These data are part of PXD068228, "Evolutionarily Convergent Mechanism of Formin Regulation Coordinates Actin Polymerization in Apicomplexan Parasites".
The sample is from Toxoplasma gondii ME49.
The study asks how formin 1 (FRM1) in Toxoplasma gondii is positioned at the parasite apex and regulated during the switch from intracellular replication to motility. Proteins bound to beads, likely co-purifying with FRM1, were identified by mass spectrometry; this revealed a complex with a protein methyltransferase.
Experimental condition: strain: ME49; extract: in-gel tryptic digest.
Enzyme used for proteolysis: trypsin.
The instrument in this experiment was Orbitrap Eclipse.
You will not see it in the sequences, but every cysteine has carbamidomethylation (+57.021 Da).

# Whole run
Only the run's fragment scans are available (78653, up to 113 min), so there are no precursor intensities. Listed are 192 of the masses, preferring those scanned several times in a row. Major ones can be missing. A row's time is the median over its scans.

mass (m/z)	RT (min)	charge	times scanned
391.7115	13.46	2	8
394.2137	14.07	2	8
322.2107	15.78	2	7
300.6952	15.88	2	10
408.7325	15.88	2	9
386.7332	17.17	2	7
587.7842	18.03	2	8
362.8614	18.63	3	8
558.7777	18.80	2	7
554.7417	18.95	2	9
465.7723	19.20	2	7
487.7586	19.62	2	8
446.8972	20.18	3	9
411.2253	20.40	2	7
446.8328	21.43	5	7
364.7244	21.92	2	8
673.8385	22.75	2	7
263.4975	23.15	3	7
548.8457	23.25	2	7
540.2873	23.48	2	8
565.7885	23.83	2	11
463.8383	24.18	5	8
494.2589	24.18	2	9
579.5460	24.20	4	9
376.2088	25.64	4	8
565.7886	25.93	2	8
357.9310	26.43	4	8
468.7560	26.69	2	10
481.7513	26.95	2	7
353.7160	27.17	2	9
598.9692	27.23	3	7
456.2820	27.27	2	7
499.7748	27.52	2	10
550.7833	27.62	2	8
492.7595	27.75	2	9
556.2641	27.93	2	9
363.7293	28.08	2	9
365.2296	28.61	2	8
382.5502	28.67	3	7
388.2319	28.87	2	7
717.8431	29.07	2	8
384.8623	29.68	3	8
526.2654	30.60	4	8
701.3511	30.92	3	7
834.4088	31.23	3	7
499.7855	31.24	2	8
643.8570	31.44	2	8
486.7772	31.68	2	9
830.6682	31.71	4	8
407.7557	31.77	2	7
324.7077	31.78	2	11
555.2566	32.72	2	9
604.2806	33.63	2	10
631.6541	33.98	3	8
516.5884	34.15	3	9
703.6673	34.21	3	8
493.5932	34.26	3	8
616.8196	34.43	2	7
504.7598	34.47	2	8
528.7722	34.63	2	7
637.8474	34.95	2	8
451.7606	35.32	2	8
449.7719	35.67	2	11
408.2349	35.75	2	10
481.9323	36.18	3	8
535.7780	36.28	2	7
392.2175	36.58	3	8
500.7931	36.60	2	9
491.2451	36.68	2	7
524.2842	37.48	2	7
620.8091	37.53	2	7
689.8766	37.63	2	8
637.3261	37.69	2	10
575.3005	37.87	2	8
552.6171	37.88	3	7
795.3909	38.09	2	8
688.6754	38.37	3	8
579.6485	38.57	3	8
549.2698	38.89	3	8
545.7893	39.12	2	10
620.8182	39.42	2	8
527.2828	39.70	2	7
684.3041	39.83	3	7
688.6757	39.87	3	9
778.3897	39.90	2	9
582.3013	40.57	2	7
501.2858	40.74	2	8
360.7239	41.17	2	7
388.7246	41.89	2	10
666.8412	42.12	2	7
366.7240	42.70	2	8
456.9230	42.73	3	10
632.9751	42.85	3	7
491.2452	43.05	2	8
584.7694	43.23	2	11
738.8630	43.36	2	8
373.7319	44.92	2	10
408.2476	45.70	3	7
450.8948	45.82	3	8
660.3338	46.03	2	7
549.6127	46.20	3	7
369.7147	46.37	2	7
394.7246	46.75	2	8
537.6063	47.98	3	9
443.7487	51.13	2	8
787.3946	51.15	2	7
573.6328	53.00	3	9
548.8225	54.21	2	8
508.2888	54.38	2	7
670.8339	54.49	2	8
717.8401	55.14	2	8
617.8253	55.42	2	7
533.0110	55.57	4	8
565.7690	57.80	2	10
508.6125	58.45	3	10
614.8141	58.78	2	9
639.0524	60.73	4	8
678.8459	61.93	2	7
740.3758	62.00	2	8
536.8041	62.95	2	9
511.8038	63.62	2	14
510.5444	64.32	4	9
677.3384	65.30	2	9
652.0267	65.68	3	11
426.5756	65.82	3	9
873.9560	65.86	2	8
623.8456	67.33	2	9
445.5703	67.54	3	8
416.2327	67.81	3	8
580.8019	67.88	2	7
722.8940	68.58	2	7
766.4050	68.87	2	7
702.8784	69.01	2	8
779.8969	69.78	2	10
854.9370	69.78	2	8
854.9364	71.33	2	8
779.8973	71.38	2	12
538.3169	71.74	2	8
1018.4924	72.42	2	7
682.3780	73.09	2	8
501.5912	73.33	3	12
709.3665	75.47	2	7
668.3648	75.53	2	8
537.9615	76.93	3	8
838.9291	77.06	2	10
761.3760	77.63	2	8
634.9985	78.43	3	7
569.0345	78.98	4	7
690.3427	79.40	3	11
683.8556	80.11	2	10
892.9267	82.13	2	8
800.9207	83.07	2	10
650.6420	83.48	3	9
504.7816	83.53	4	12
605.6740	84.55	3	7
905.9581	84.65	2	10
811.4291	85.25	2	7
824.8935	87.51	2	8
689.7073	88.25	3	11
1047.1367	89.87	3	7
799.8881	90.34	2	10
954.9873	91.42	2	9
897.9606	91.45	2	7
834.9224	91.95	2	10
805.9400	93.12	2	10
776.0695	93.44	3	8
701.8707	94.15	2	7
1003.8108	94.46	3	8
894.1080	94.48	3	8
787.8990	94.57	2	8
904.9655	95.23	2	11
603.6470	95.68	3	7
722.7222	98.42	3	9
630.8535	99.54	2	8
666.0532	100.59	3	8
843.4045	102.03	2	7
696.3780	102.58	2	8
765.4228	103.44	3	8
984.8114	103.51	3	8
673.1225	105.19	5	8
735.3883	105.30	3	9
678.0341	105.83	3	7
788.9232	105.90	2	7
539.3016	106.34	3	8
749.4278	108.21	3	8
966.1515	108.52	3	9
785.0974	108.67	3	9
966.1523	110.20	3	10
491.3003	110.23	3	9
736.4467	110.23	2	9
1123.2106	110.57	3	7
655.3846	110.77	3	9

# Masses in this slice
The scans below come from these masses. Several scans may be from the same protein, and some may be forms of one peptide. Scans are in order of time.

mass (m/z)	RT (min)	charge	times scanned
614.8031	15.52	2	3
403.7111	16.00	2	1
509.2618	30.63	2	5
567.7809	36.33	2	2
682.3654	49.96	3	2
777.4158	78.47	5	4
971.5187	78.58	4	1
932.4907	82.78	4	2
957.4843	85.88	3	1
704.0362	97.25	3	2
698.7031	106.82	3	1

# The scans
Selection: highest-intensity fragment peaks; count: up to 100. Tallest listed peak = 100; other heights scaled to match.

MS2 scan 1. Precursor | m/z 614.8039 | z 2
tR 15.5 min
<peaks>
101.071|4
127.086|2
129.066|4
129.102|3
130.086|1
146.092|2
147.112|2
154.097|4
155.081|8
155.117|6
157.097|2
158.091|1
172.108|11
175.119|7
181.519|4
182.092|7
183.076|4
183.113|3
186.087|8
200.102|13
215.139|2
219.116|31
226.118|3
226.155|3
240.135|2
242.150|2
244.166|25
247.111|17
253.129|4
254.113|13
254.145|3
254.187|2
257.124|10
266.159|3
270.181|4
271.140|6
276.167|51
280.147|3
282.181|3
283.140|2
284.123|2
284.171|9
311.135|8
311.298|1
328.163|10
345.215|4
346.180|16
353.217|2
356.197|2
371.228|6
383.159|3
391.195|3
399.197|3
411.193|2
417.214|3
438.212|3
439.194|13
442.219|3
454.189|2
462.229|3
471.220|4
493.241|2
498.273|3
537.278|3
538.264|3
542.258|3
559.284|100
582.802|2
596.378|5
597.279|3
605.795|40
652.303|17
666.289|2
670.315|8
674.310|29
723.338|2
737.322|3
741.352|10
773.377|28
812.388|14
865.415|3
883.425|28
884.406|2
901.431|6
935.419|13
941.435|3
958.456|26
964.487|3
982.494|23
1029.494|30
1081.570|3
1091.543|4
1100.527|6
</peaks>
Putative peptide: QAAGQVDPADTR, probability 90%
Source protein: PSP protein (TGME49_314740, S8G2M6)
Peak identities: 101.071 (a1); 129.066 (int AG); 158.091 (y1-NH3); 172.108 (a2); 175.119 (y1); 182.092 (b2-H2O); 183.076 (b2-NH3); 186.087 (int GQ); 200.102 (b2); 253.129 (b3-H2O); 254.113 (b3-NH3); 257.124 (int AGQ); 271.140 (b3); 276.167 (y2); 284.123 (int DPA); 311.135 (b4-NH3); 328.163 (b4); 391.195 (y3); 438.212 (b5-H2O); 439.194 (b5-NH3); 442.219 (y8-H2O++); 462.229 (y4); 471.220 (y9-NH3++); 537.278 (b6-H2O); 538.264 (b6-NH3); 542.258 (y5-NH3); 559.284 (y5); 605.795 (p-H2O++); 652.303 (b7-H2O); 670.315 (b7); 674.310 (y6); 773.377 (y7); 883.425 (y8-H2O); 884.406 (y8-NH3); 901.431 (y8); 935.419 (b10-H2O); 941.435 (y9-NH3); 958.456 (y9); 1029.494 (y10); 1100.527 (y11)

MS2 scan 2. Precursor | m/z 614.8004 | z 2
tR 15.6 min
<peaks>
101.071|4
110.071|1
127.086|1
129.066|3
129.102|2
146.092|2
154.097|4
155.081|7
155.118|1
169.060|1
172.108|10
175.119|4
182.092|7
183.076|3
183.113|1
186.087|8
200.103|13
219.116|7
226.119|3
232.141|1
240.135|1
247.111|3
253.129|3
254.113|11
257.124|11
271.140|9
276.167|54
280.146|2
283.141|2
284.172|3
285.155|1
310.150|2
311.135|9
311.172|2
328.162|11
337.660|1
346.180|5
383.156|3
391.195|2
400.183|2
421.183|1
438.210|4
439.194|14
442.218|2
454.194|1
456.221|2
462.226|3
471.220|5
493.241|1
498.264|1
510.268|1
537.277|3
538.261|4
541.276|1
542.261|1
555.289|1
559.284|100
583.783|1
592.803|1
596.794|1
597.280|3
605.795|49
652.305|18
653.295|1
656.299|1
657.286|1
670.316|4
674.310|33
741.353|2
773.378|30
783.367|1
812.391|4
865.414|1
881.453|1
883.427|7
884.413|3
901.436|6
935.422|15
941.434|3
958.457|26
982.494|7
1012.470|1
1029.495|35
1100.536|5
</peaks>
Same precursor as scan 1 and at about the same time. Recurring here: scan 1's y4, y5, y6, y7, y8, y9, y10 and y11.
Putative peptide: QAAGQVDPADTR, probability 99%
Source protein: PSP protein (TGME49_314740, S8G2M6)
Peak identities: 101.071 (a1); 129.066 (int AG); 172.108 (a2); 175.119 (y1); 182.092 (b2-H2O); 183.076 (b2-NH3); 186.087 (int GQ); 200.103 (b2); 253.129 (b3-H2O); 254.113 (b3-NH3); 257.124 (int AGQ); 271.140 (b3); 276.167 (y2); 285.155 (int GQV); 310.150 (b4-H2O); 311.135 (b4-NH3); 328.162 (b4); 337.660 (y6++); 391.195 (y3); 400.183 (int GQVD); 438.210 (b5-H2O); 439.194 (b5-NH3); 442.218 (y8-H2O++); 456.221 (b5); 462.226 (y4); 471.220 (y9-NH3++); 537.277 (b6-H2O); 538.261 (b6-NH3); 541.276 (y5-H2O); 542.261 (y5-NH3); 555.289 (b6); 559.284 (y5); 605.795 (p-H2O++); 652.305 (b7-H2O); 653.295 (b7-NH3); 656.299 (y6-H2O); 657.286 (y6-NH3); 670.316 (b7); 674.310 (y6); 773.378 (y7); 883.427 (y8-H2O); 884.413 (y8-NH3); 901.436 (y8); 935.422 (b10-H2O); 941.434 (y9-NH3); 958.457 (y9); 1012.470 (y10-NH3); 1029.495 (y10); 1100.536 (y11)

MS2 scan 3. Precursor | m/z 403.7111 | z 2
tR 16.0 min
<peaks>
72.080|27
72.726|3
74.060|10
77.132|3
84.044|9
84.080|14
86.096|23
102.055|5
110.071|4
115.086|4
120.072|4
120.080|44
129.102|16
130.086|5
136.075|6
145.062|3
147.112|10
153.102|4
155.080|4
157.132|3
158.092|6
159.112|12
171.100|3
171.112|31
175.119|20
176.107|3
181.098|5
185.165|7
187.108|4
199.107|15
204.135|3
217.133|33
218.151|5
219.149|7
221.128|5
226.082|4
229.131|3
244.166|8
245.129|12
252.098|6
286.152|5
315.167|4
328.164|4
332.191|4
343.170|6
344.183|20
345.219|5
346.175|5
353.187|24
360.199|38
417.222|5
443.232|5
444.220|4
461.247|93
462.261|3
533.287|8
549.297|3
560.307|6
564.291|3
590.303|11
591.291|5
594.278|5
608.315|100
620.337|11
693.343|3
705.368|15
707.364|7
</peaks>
Putative peptide: TPFTGGAR, probability 99%
Source protein: PSP protein (TGME49_314740, S8G2M6)
Peak identities: 74.060 (a1); 120.080 (imm F); 158.092 (y1-NH3); 171.112 (a2); 175.119 (y1); 181.098 (b2-H2O); 199.107 (b2); 217.133 (int PF-CO); 229.131 (y2-NH3); 245.129 (int PF); 286.152 (y3-NH3); 328.164 (b3-H2O); 343.170 (y4-NH3); 344.183 (y7-H2O++); 346.175 (b3); 353.187 (y7++); 360.199 (y4); 443.232 (y5-H2O); 444.220 (y5-NH3); 461.247 (y5); 590.303 (y6-H2O); 591.291 (y6-NH3); 608.315 (y6); 705.368 (y7)

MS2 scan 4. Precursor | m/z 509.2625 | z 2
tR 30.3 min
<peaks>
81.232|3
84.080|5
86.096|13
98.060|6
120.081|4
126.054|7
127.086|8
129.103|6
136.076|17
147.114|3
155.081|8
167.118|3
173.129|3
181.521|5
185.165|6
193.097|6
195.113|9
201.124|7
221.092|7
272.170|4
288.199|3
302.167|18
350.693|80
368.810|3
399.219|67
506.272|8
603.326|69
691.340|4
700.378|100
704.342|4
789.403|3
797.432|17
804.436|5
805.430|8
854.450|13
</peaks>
Putative peptide: YGPPPAYPR, probability 99%
Source protein: PSP protein (TGME49_314740, S8G2M6)
Peak identities: 127.086 (int GP-CO); 136.076 (imm Y); 155.081 (int GP); 167.118 (int PP-CO); 193.097 (a2); 195.113 (int PP); 221.092 (b2); 272.170 (y2); 302.167 (y5++); 350.693 (y6++); 399.219 (y7++); 506.272 (y4); 603.326 (y5); 700.378 (y6); 797.432 (y7); 854.450 (y8)

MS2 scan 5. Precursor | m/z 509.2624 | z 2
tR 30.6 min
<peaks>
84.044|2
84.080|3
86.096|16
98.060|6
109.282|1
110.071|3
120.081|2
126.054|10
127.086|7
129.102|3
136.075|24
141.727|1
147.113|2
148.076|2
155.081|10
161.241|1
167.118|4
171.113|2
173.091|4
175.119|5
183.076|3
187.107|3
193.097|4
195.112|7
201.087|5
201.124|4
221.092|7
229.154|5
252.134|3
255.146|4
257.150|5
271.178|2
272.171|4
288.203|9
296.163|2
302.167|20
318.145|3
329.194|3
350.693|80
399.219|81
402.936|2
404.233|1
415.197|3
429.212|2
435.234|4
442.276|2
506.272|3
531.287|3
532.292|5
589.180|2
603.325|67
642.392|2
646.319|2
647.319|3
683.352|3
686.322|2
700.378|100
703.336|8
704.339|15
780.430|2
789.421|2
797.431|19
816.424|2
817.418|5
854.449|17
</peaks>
The same precursor as scan 4 and at about the same time. Recurring here: scan 4's y4, y5, y5++, y6, y6++, y7, y7++ and y8.
Putative peptide: YGPPPAYPR, probability 99%
Source protein: PSP protein (TGME49_314740, S8G2M6)
Peak identities: 127.086 (int GP-CO); 136.075 (imm Y); 155.081 (int GP); 167.118 (int PP-CO); 175.119 (y1); 193.097 (a2); 195.112 (int PP); 221.092 (b2); 252.134 (int GPP); 255.146 (y2-NH3); 272.171 (y2); 302.167 (y5++); 318.145 (b3); 350.693 (y6++); 399.219 (y7++); 415.197 (b4); 429.212 (int PPAY); 435.234 (y3); 506.272 (y4); 603.325 (y5); 683.352 (y6-NH3); 700.378 (y6); 797.431 (y7); 854.449 (y8)

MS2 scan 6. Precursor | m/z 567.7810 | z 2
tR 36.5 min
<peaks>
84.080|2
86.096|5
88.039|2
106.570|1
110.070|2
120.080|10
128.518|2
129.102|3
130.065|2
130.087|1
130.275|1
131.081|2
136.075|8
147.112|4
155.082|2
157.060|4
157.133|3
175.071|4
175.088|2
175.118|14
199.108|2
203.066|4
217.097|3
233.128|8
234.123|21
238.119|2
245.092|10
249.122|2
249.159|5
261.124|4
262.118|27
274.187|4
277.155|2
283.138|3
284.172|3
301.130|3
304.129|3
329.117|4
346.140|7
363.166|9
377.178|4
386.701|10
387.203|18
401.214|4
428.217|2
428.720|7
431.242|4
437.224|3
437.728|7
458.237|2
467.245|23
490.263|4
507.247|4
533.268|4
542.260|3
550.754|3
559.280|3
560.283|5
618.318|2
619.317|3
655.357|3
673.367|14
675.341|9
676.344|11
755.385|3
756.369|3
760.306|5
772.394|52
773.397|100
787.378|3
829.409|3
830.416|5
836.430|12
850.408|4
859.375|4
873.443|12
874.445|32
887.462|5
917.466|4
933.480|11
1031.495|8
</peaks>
Putative peptide: NFTPGQLSDR, probability 99%
Source protein: PSP protein (TGME49_314740, S8G2M6)
Peak identities: 86.096 (imm L/I); 88.039 (imm D); 120.080 (imm F); 175.118 (y1); 234.123 (a2); 245.092 (b2-NH3); 262.118 (b2); 283.138 (int PGQ); 346.140 (b3-NH3); 363.166 (b3); 377.178 (y3); 386.701 (y7++); 428.217 (y8-H2O++); 437.224 (y8++); 490.263 (y4); 618.318 (y5); 675.341 (y6); 772.394 (y7); 873.443 (y8)

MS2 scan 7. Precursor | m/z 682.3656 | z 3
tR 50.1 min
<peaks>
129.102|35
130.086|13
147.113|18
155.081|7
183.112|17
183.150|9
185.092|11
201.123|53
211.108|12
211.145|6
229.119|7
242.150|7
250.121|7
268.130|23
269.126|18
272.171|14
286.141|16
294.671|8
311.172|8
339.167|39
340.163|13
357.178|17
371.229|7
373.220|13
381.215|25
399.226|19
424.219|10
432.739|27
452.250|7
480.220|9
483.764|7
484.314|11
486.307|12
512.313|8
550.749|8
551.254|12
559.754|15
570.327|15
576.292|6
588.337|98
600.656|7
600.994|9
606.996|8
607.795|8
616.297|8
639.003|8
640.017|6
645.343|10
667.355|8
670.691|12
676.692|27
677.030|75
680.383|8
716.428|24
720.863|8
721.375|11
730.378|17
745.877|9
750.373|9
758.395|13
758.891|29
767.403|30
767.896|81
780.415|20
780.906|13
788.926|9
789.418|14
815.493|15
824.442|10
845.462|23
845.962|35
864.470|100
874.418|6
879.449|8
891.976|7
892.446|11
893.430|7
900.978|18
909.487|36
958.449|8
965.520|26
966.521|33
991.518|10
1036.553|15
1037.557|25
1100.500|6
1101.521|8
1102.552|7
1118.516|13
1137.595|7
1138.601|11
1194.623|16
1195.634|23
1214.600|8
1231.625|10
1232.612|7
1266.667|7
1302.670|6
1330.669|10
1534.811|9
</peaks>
Putative peptide: IPSTLPGNAGTATPSGHLTPR, probability 99%
Source protein: PSP protein (TGME49_314740, S8G2M6)
Peak identities: 183.150 (a2); 211.145 (b2); 268.130 (int PST-H2O); 269.126 (int PGN); 272.171 (y2); 286.141 (int PST); 340.163 (int PGNA); 357.178 (int ATPS); 371.229 (a4); 373.220 (y3); 381.215 (b4-H2O); 399.226 (b4); 424.219 (y8-NH3++); 432.739 (y8++); 484.314 (a5); 486.307 (y4); 512.313 (b5); 676.692 (p-NH3+++); 680.383 (y6); 758.395 (y16-H2O++); 758.891 (y16-NH3++); 767.403 (y7); 780.415 (b8); 864.470 (y8); 965.520 (y9); 991.518 (b11-H2O); 1036.553 (y10); 1137.595 (y11); 1194.623 (y12); 1195.634 (y12 13C)

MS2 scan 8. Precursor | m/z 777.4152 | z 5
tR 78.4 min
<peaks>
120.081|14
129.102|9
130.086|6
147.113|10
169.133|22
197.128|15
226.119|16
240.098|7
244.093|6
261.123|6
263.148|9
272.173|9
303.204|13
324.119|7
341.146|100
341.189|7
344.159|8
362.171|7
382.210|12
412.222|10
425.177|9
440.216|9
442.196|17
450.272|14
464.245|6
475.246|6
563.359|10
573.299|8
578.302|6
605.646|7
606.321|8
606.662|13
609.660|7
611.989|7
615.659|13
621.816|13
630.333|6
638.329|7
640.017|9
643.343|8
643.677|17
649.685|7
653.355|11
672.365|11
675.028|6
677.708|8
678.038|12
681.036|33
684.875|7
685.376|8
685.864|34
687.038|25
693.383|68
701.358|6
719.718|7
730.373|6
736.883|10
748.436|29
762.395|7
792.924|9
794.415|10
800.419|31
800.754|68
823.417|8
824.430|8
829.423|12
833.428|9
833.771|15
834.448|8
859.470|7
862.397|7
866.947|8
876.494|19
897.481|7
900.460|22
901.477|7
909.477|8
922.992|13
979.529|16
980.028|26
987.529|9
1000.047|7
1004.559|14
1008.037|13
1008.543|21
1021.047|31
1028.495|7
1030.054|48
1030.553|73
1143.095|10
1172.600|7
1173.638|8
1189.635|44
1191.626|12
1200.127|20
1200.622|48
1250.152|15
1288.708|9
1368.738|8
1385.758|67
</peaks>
Putative peptide: RRPDGASSVASSAKPYTILTPQDVPVGQQQGQLFGVK, probability 99%
Source protein: PSP protein (TGME49_314740, S8G2M6)
Peak identities: 120.081 (imm F); 129.102 (y1-H2O); 130.086 (y1-NH3); 147.113 (y1); 169.133 (int VP-CO); 197.128 (int VP); 226.119 (int PQ); 244.093 (int QD); 261.123 (int PY); 263.148 (b4++); 303.204 (y3); 341.146 (int PQD); 344.159 (int PYT-H2O); 362.171 (int PYT); 382.210 (int PVGQ); 440.216 (int PQDV); 442.196 (int TPQD); 450.272 (y4); 563.359 (y5); 615.659 (b18+++); 621.816 (b13++); 638.329 (int PVGQQQ); 653.355 (b6); 684.875 (y13-NH3++); 685.376 (y13-NH3++ 13C); 685.864 (b14++); 687.038 (b20+++); 693.383 (y13++); 748.436 (y7); 800.419 (y15++); 833.428 (b24+++); 859.470 (y8-NH3); 876.494 (y8); 922.992 (b18++); 979.529 (b19++); 980.028 (b19++ 13C); 987.529 (y9-NH3); 1004.559 (y9); 1021.047 (b20-H2O++); 1030.054 (b20++); 1030.553 (b20++ 13C); 1172.600 (y11-NH3); 1189.635 (y11); 1191.626 (b23-NH3++); 1200.127 (b23++); 1200.622 (b23++ 13C); 1288.708 (y12); 1368.738 (y13-NH3); 1385.758 (y13)

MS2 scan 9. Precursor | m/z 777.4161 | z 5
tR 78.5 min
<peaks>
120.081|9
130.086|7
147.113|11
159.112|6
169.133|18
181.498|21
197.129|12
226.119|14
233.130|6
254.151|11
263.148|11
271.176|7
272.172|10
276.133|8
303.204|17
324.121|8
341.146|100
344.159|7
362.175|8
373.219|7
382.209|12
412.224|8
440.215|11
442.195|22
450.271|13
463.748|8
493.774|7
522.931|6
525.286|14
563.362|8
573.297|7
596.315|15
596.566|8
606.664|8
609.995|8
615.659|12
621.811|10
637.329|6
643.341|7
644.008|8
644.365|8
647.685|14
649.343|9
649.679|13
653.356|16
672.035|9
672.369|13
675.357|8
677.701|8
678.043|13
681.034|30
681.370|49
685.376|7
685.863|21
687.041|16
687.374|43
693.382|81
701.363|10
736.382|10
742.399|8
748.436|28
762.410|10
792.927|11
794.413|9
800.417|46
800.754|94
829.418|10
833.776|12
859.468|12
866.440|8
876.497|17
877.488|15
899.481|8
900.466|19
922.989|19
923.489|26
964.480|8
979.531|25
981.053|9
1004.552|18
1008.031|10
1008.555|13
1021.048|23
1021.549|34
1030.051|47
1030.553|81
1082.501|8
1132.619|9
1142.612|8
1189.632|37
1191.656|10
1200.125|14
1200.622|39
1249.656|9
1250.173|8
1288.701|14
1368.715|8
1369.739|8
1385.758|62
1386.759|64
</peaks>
The same precursor as scan 8 and at about the same time. Shared peaks include that scan's y7, y8, y9, y11, y12, y13, y13++ and y15++.
Putative peptide: RRPDGASSVASSAKPYTILTPQDVPVGQQQGQLFGVK, probability 99%
Source protein: PSP protein (TGME49_314740, S8G2M6)
Peak identities: 120.081 (imm F); 130.086 (y1-NH3); 147.113 (y1); 254.151 (int PVG); 263.148 (b4++); 303.204 (y3); 341.146 (int PQD); 362.175 (b7-NH3++); 382.209 (int PVGQ); 440.215 (int PQDV); 442.195 (int TPQD); 450.271 (y4); 463.748 (b9++); 525.286 (b4); 563.362 (y5); 615.659 (b18+++); 621.811 (b13++); 653.356 (b6); 685.863 (b14++); 687.041 (b20+++); 693.382 (y13++); 748.436 (y7); 800.417 (y15++); 859.468 (y8-NH3); 866.440 (b17++); 876.497 (y8); 922.989 (b18++); 923.489 (b18++ 13C); 979.531 (b19++); 1004.552 (y9); 1021.048 (b20-H2O++); 1021.549 (b20-NH3++); 1030.051 (b20++); 1030.553 (b20++ 13C); 1132.619 (y10); 1142.612 (b22++); 1189.632 (y11); 1200.125 (b23++); 1249.656 (b24++); 1288.701 (y12); 1368.715 (y13-NH3); 1385.758 (y13); 1386.759 (y13 13C)

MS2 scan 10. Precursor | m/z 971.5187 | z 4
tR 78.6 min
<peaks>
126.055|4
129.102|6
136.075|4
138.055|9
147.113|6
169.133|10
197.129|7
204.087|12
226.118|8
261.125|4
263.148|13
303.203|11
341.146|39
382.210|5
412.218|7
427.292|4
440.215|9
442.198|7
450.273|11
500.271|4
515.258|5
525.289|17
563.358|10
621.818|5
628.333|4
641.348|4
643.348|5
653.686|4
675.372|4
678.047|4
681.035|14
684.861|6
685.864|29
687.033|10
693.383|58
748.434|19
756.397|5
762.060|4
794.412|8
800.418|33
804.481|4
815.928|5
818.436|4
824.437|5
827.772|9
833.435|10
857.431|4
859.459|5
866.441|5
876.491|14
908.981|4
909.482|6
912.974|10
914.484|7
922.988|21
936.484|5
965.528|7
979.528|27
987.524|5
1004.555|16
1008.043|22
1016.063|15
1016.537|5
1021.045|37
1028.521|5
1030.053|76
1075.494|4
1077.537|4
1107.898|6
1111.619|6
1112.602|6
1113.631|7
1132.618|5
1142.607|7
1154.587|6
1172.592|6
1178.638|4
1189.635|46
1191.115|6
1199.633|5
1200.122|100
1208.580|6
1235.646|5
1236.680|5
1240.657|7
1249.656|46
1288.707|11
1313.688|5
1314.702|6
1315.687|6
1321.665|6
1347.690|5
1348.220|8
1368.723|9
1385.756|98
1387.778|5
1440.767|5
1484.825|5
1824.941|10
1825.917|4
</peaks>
The same neutral mass as scan 9, at another charge and at about the same time. Shared peaks include that scan's y8, y9, y10, y11, y12, y13, y13++ and y15++.
Putative peptide: RRPDGASSVASSAKPYTILTPQDVPVGQQQGQLFGVK, probability 99%
Source protein: PSP protein (TGME49_314740, S8G2M6)
Peak identities: 129.102 (y1-H2O); 136.075 (imm Y); 147.113 (y1); 169.133 (int VP-CO); 197.129 (int VP); 226.118 (int PQ); 261.125 (int PY); 263.148 (b4++); 303.203 (y3); 341.146 (int PQD); 382.210 (int PVGQ); 440.215 (int PQDV); 450.273 (y4); 525.289 (b4); 563.358 (y5); 621.818 (b13++); 684.861 (y13-NH3++); 685.864 (b14++); 687.033 (b20+++); 693.383 (y13++); 748.434 (y7); 762.060 (b22+++); 800.418 (y15++); 815.928 (b16++); 833.435 (b24+++); 857.431 (b17-H2O++); 859.459 (y8-NH3); 866.441 (b17++); 876.491 (y8); 912.974 (y17++); 914.484 (b18-NH3++); 922.988 (b18++); 979.528 (b19++); 987.524 (y9-NH3); 1004.555 (y9); 1021.045 (b20-H2O++); 1030.053 (b20++); 1132.618 (y10); 1142.607 (b22++); 1172.592 (y11-NH3); 1189.635 (y11); 1191.115 (b23-H2O++); 1199.633 (y22-H2O++); 1200.122 (b23++); 1240.657 (b24-H2O++); 1249.656 (b24++); 1288.707 (y12); 1347.690 (b26++); 1348.220 (y25-NH3++); 1368.723 (y13-NH3); 1385.756 (y13); 1484.825 (y14); 1824.941 (y17)

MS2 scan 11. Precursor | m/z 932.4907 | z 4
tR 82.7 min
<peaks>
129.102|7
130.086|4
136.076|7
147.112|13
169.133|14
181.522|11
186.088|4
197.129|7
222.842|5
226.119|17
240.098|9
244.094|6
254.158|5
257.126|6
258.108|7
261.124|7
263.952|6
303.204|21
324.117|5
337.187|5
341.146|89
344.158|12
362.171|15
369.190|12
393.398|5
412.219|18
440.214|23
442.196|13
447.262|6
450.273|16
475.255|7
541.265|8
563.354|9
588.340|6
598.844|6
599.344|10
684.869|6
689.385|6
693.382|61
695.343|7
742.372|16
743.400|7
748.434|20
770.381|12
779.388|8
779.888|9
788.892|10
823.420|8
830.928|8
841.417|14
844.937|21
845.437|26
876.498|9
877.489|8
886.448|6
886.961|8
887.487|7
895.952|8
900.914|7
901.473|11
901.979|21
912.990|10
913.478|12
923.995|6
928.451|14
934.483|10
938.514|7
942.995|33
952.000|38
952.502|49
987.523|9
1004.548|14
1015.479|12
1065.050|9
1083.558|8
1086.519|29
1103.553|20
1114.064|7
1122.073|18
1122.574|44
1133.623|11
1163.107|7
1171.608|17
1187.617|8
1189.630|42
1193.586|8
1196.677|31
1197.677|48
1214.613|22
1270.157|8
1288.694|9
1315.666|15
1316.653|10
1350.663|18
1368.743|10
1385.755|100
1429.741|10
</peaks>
Relative to scan 8, this peptide measures about 156.11 Da lighter. The peaks in common include scan 8's y5, y7, y8, y9, y11, y12, y13 and y13++. Moved by the same mass, divided by the ion's charge: scan 8's b18++ to 844.937 (b17++ here), b19++ to 901.473 (b18++ here), b20++ to 952.000 (b19++ here), b23++ to 1122.073 (b22++ here).
Putative peptide: RPDGASSVASSAKPYTILTPQDVPVGQQQGQLFGVK, probability 99%
Source protein: PSP protein (TGME49_314740, S8G2M6)
Peak identities: 129.102 (y1-H2O); 130.086 (y1-NH3); 136.076 (imm Y); 147.112 (y1); 169.133 (int VP-CO); 186.088 (int GQ); 197.129 (int VP); 226.119 (int PQ); 244.094 (int QD); 254.158 (b2); 257.126 (int QQ); 261.124 (int PY); 303.204 (y3); 341.146 (int PQD); 344.158 (int PYT-H2O); 362.171 (int PYT); 369.190 (b3); 440.214 (int PQDV); 442.196 (int TPQD); 450.273 (y4); 475.255 (int PYTI); 563.354 (y5); 588.340 (int PYTIL); 684.869 (y13-NH3++); 689.385 (int PYTILT); 693.382 (y13++); 748.434 (y7); 770.381 (b8); 779.388 (b16-H2O++); 779.888 (b16-NH3++); 823.420 (b9-H2O); 841.417 (b9); 844.937 (b17++); 845.437 (b17++ 13C); 876.498 (y8); 901.473 (b18++); 901.979 (b18++ 13C); 912.990 (y17++); 928.451 (b10); 942.995 (b19-H2O++); 952.000 (b19++); 952.502 (b19++ 13C); 987.523 (y9-NH3); 1004.548 (y9); 1015.479 (b11); 1086.519 (b12); 1122.073 (b22++); 1122.574 (b22++ 13C); 1163.107 (b23-NH3++); 1171.608 (b23++); 1189.630 (y11); 1214.613 (b13); 1288.694 (y12); 1368.743 (y13-NH3); 1385.755 (y13)

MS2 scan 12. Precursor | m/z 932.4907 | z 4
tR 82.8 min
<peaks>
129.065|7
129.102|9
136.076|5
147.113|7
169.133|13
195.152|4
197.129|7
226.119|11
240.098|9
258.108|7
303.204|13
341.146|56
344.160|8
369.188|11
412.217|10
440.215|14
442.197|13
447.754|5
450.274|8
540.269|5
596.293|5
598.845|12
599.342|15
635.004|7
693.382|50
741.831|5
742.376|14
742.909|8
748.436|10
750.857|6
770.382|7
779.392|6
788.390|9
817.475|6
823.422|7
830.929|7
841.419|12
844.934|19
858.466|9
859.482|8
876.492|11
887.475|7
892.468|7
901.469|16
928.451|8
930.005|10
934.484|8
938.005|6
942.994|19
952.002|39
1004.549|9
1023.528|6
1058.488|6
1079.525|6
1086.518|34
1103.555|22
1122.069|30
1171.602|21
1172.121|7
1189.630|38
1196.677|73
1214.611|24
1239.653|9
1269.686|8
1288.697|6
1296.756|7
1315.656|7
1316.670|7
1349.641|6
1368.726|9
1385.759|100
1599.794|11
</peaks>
Same precursor as scan 11 and at about the same time. Recurring here: that scan's y4, y7, y8, y9, y11, y12, y13 and y13++.
Putative peptide: RPDGASSVASSAKPYTILTPQDVPVGQQQGQLFGVK, probability 99%
Source protein: PSP protein (TGME49_314740, S8G2M6)
Peak identities: 129.065 (int GA); 129.102 (y1-H2O); 136.076 (imm Y); 147.113 (y1); 169.133 (int VP-CO); 197.129 (int VP); 226.119 (int PQ); 303.204 (y3); 341.146 (int PQD); 369.188 (b3); 440.215 (int PQDV); 442.197 (int TPQD); 450.274 (y4); 635.004 (b19+++); 693.382 (y13++); 742.909 (y14++); 748.436 (y7); 770.382 (b8); 779.392 (b16-H2O++); 788.390 (b16++); 841.419 (b9); 844.934 (b17++); 859.482 (y8-NH3); 876.492 (y8); 892.468 (b18-H2O++); 901.469 (b18++); 928.451 (b10); 942.994 (b19-H2O++); 952.002 (b19++); 1004.549 (y9); 1086.518 (b12); 1122.069 (b22++); 1171.602 (b23++); 1189.630 (y11); 1214.611 (b13); 1269.686 (b25++); 1288.697 (y12); 1368.726 (y13-NH3); 1385.759 (y13)

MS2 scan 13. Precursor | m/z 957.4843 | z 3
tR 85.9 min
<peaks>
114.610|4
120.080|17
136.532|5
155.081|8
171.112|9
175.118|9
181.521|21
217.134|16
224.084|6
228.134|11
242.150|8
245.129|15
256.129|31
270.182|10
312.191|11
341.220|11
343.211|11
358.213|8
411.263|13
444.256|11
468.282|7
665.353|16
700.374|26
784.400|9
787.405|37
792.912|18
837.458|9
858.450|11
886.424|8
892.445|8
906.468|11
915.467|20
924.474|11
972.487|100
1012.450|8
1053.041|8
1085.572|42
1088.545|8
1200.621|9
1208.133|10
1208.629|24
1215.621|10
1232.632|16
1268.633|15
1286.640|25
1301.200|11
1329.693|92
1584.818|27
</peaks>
Putative peptide: TPLVGPGGSASFGSAPGTPFLGGASGAQTPAR, probability 99%
Source protein: PSP protein (TGME49_314740, S8G2M6)
Peak identities: 120.080 (imm F); 155.081 (int GP); 171.112 (a2); 175.118 (y1); 217.134 (int PF-CO); 228.134 (int LGG); 245.129 (int PF); 256.129 (int SAP); 270.182 (int LVG); 312.191 (b3); 343.211 (y3); 358.213 (int PFL); 411.263 (b4); 444.256 (y4); 468.282 (b5); 665.353 (y14++); 700.374 (y7); 784.400 (y17-NH3++); 787.405 (y8); 792.912 (y17++); 837.458 (b10); 858.450 (y9); 906.468 (b11-H2O); 915.467 (y10); 924.474 (b11); 972.487 (y11); 1053.041 (y23++); 1085.572 (y12); 1215.621 (b14); 1232.632 (y13); 1268.633 (b15-H2O); 1286.640 (b15); 1329.693 (y14); 1584.818 (y17)

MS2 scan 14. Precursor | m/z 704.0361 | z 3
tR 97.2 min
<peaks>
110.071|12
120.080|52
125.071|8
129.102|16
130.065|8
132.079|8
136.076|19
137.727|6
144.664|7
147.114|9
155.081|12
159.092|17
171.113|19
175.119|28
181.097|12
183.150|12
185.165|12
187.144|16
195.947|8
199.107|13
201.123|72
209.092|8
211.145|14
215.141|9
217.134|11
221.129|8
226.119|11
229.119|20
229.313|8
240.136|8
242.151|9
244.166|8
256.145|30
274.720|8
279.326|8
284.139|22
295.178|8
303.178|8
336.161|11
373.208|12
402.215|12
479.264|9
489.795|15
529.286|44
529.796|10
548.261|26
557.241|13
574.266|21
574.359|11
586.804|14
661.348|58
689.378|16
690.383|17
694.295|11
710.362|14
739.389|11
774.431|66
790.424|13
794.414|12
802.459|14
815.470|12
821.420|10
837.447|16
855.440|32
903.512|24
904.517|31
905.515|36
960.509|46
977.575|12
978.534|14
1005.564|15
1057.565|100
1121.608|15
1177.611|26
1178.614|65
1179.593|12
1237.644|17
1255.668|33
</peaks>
Putative peptide: QALGM[Oxidation]GPLAPTPWLINMQR, probability 99%
Source protein: PSP protein (TGME49_314740, S8G2M6)
Peak identities: 159.092 (imm W); 175.119 (y1); 242.151 (int ALG); 295.178 (b3-H2O); 303.178 (y2); 529.286 (y8++); 548.261 (y4); 557.241 (b6-NH3); 574.266 (b6); 661.348 (y5); 774.431 (y6); 855.440 (b9); 960.509 (y7); 1057.565 (y8); 1237.644 (y10-H2O); 1255.668 (y10)

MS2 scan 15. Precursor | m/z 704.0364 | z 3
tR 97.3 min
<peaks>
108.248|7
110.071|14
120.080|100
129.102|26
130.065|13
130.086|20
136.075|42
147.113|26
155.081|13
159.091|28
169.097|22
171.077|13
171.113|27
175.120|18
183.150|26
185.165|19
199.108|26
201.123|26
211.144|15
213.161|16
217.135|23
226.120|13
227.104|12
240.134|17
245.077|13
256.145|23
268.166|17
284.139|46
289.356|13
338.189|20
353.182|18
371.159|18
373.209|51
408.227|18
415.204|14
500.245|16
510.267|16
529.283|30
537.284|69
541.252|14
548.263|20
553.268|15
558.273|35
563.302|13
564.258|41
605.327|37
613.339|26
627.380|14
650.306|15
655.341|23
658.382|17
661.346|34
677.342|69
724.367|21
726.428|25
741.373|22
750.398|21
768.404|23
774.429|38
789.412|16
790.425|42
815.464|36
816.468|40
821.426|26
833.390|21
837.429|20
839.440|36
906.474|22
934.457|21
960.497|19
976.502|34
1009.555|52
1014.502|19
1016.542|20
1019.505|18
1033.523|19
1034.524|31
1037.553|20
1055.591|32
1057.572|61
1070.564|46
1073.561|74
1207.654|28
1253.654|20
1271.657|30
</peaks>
Putative peptide: QALGMGPLAPTPWLINM[Oxidation]QR, probability 99%
Source protein: PSP protein (TGME49_314740, S8G2M6)
Peak identities: 159.091 (imm W); 175.120 (y1); 268.166 (int GPL); 353.182 (b4-NH3); 537.284 (y8++); 541.252 (b6-NH3); 558.273 (b6); 564.258 (y4); 613.339 (y5-CH4SO); 677.342 (y5); 726.428 (y6-CH4SO); 750.398 (b8-H2O); 768.404 (b8); 790.425 (y6); 839.440 (b9); 976.502 (y7); 1009.555 (a11); 1037.553 (b11); 1073.561 (y8); 1207.654 (y10-CH4SO); 1253.654 (y10-H2O); 1271.657 (y10)

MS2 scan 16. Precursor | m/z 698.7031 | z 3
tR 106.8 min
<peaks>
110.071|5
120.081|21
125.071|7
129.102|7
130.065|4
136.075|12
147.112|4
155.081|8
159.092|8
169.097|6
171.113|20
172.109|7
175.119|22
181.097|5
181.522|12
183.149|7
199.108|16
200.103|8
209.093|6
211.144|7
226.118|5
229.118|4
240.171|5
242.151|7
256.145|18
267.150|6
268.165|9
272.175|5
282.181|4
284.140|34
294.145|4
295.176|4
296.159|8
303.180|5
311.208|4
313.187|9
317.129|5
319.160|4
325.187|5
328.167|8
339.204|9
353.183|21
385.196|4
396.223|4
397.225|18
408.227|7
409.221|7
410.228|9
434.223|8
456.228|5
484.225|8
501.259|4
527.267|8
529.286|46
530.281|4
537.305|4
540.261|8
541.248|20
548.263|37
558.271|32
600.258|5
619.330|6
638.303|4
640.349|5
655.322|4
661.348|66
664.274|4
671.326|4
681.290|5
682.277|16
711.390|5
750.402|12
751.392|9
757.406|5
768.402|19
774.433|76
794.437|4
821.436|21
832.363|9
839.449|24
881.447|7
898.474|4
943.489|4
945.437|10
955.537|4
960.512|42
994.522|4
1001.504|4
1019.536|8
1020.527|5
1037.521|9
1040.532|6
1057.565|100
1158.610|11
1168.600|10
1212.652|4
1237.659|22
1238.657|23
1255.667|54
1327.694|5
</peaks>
Relative to scan 14, the neutral mass is about 16.00 Da lighter. Recurring here: scan 14's y2, y4, y5, y6, y7, y8, y8++ and y10. Moved by the same mass: scan 14's b6 to 558.271, b9 to 839.449.
Putative peptide: QALGMGPLAPTPWLINMQR, probability 99%
Source protein: PSP protein (TGME49_314740, S8G2M6)
Peak identities: 155.081 (int GP); 159.092 (imm W); 169.097 (int AP); 171.113 (int LG); 172.109 (a2); 175.119 (y1); 181.097 (int PT-H2O); 183.149 (int PL-CO); 199.108 (int PT); 200.103 (b2); 211.144 (int PL); 242.151 (int ALG); 256.145 (int PW-CO); 268.165 (int GPL); 282.181 (int PLA); 284.140 (int PW); 295.176 (b3-H2O); 296.159 (b3-NH3); 303.180 (y2); 313.187 (b3); 339.204 (int GPLA); 353.183 (b4-NH3); 397.225 (int PWL); 434.223 (y3); 484.225 (b5-NH3); 529.286 (y8++); 530.281 (a6); 540.261 (b6-H2O); 541.248 (b6-NH3); 548.263 (y4); 558.271 (b6); 619.330 (y10-H2O++); 638.303 (b7-NH3); 655.322 (b7); 661.348 (y5); 711.390 (y12-H2O++); 750.402 (b8-H2O); 751.392 (b8-NH3); 757.406 (y6-NH3); 768.402 (b8); 774.433 (y6); 821.436 (b9-H2O); 839.449 (b9); 943.489 (y7-NH3); 960.512 (y7); 1019.536 (b11-H2O); 1020.527 (b11-NH3); 1040.532 (y8-NH3); 1057.565 (y8); 1158.610 (y9); 1237.659 (y10-H2O); 1238.657 (y10-NH3); 1255.667 (y10)

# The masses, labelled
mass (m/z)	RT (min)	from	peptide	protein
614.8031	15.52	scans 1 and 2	QAAGQVDPADTR	PSP protein (S8G2M6)
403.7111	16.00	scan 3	TPFTGGAR	PSP protein (S8G2M6)
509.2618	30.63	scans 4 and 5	YGPPPAYPR	PSP protein (S8G2M6)
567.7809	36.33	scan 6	NFTPGQLSDR	PSP protein (S8G2M6)
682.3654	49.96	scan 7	IPSTLPGNAGTATPSGHLTPR	PSP protein (S8G2M6)
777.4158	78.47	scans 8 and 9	RRPDGASSVASSAKPYTILTPQDVPVGQQQGQLFGVK	PSP protein (S8G2M6)
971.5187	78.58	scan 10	RRPDGASSVASSAKPYTILTPQDVPVGQQQGQLFGVK	PSP protein (S8G2M6)
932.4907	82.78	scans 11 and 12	RPDGASSVASSAKPYTILTPQDVPVGQQQGQLFGVK	PSP protein (S8G2M6)
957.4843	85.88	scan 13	TPLVGPGGSASFGSAPGTPFLGGASGAQTPAR	PSP protein (S8G2M6)
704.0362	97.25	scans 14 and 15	QALGMGPLAPTPWLINM[Oxidation]QR	PSP protein (S8G2M6)
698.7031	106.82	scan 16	QALGMGPLAPTPWLINMQR	PSP protein (S8G2M6)

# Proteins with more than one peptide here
- Scans 1, 2, 3, 4, 5, 6, 7, 8, 9, 10, 11, 12, 13, 14, 15 and 16: 9 peptides of PSP protein (TGME49_314740, S8G2M6). These scans cover residues 405-414, 417-444, 563-599, 604-624, 638-677 and 723-734 of its 758 residues.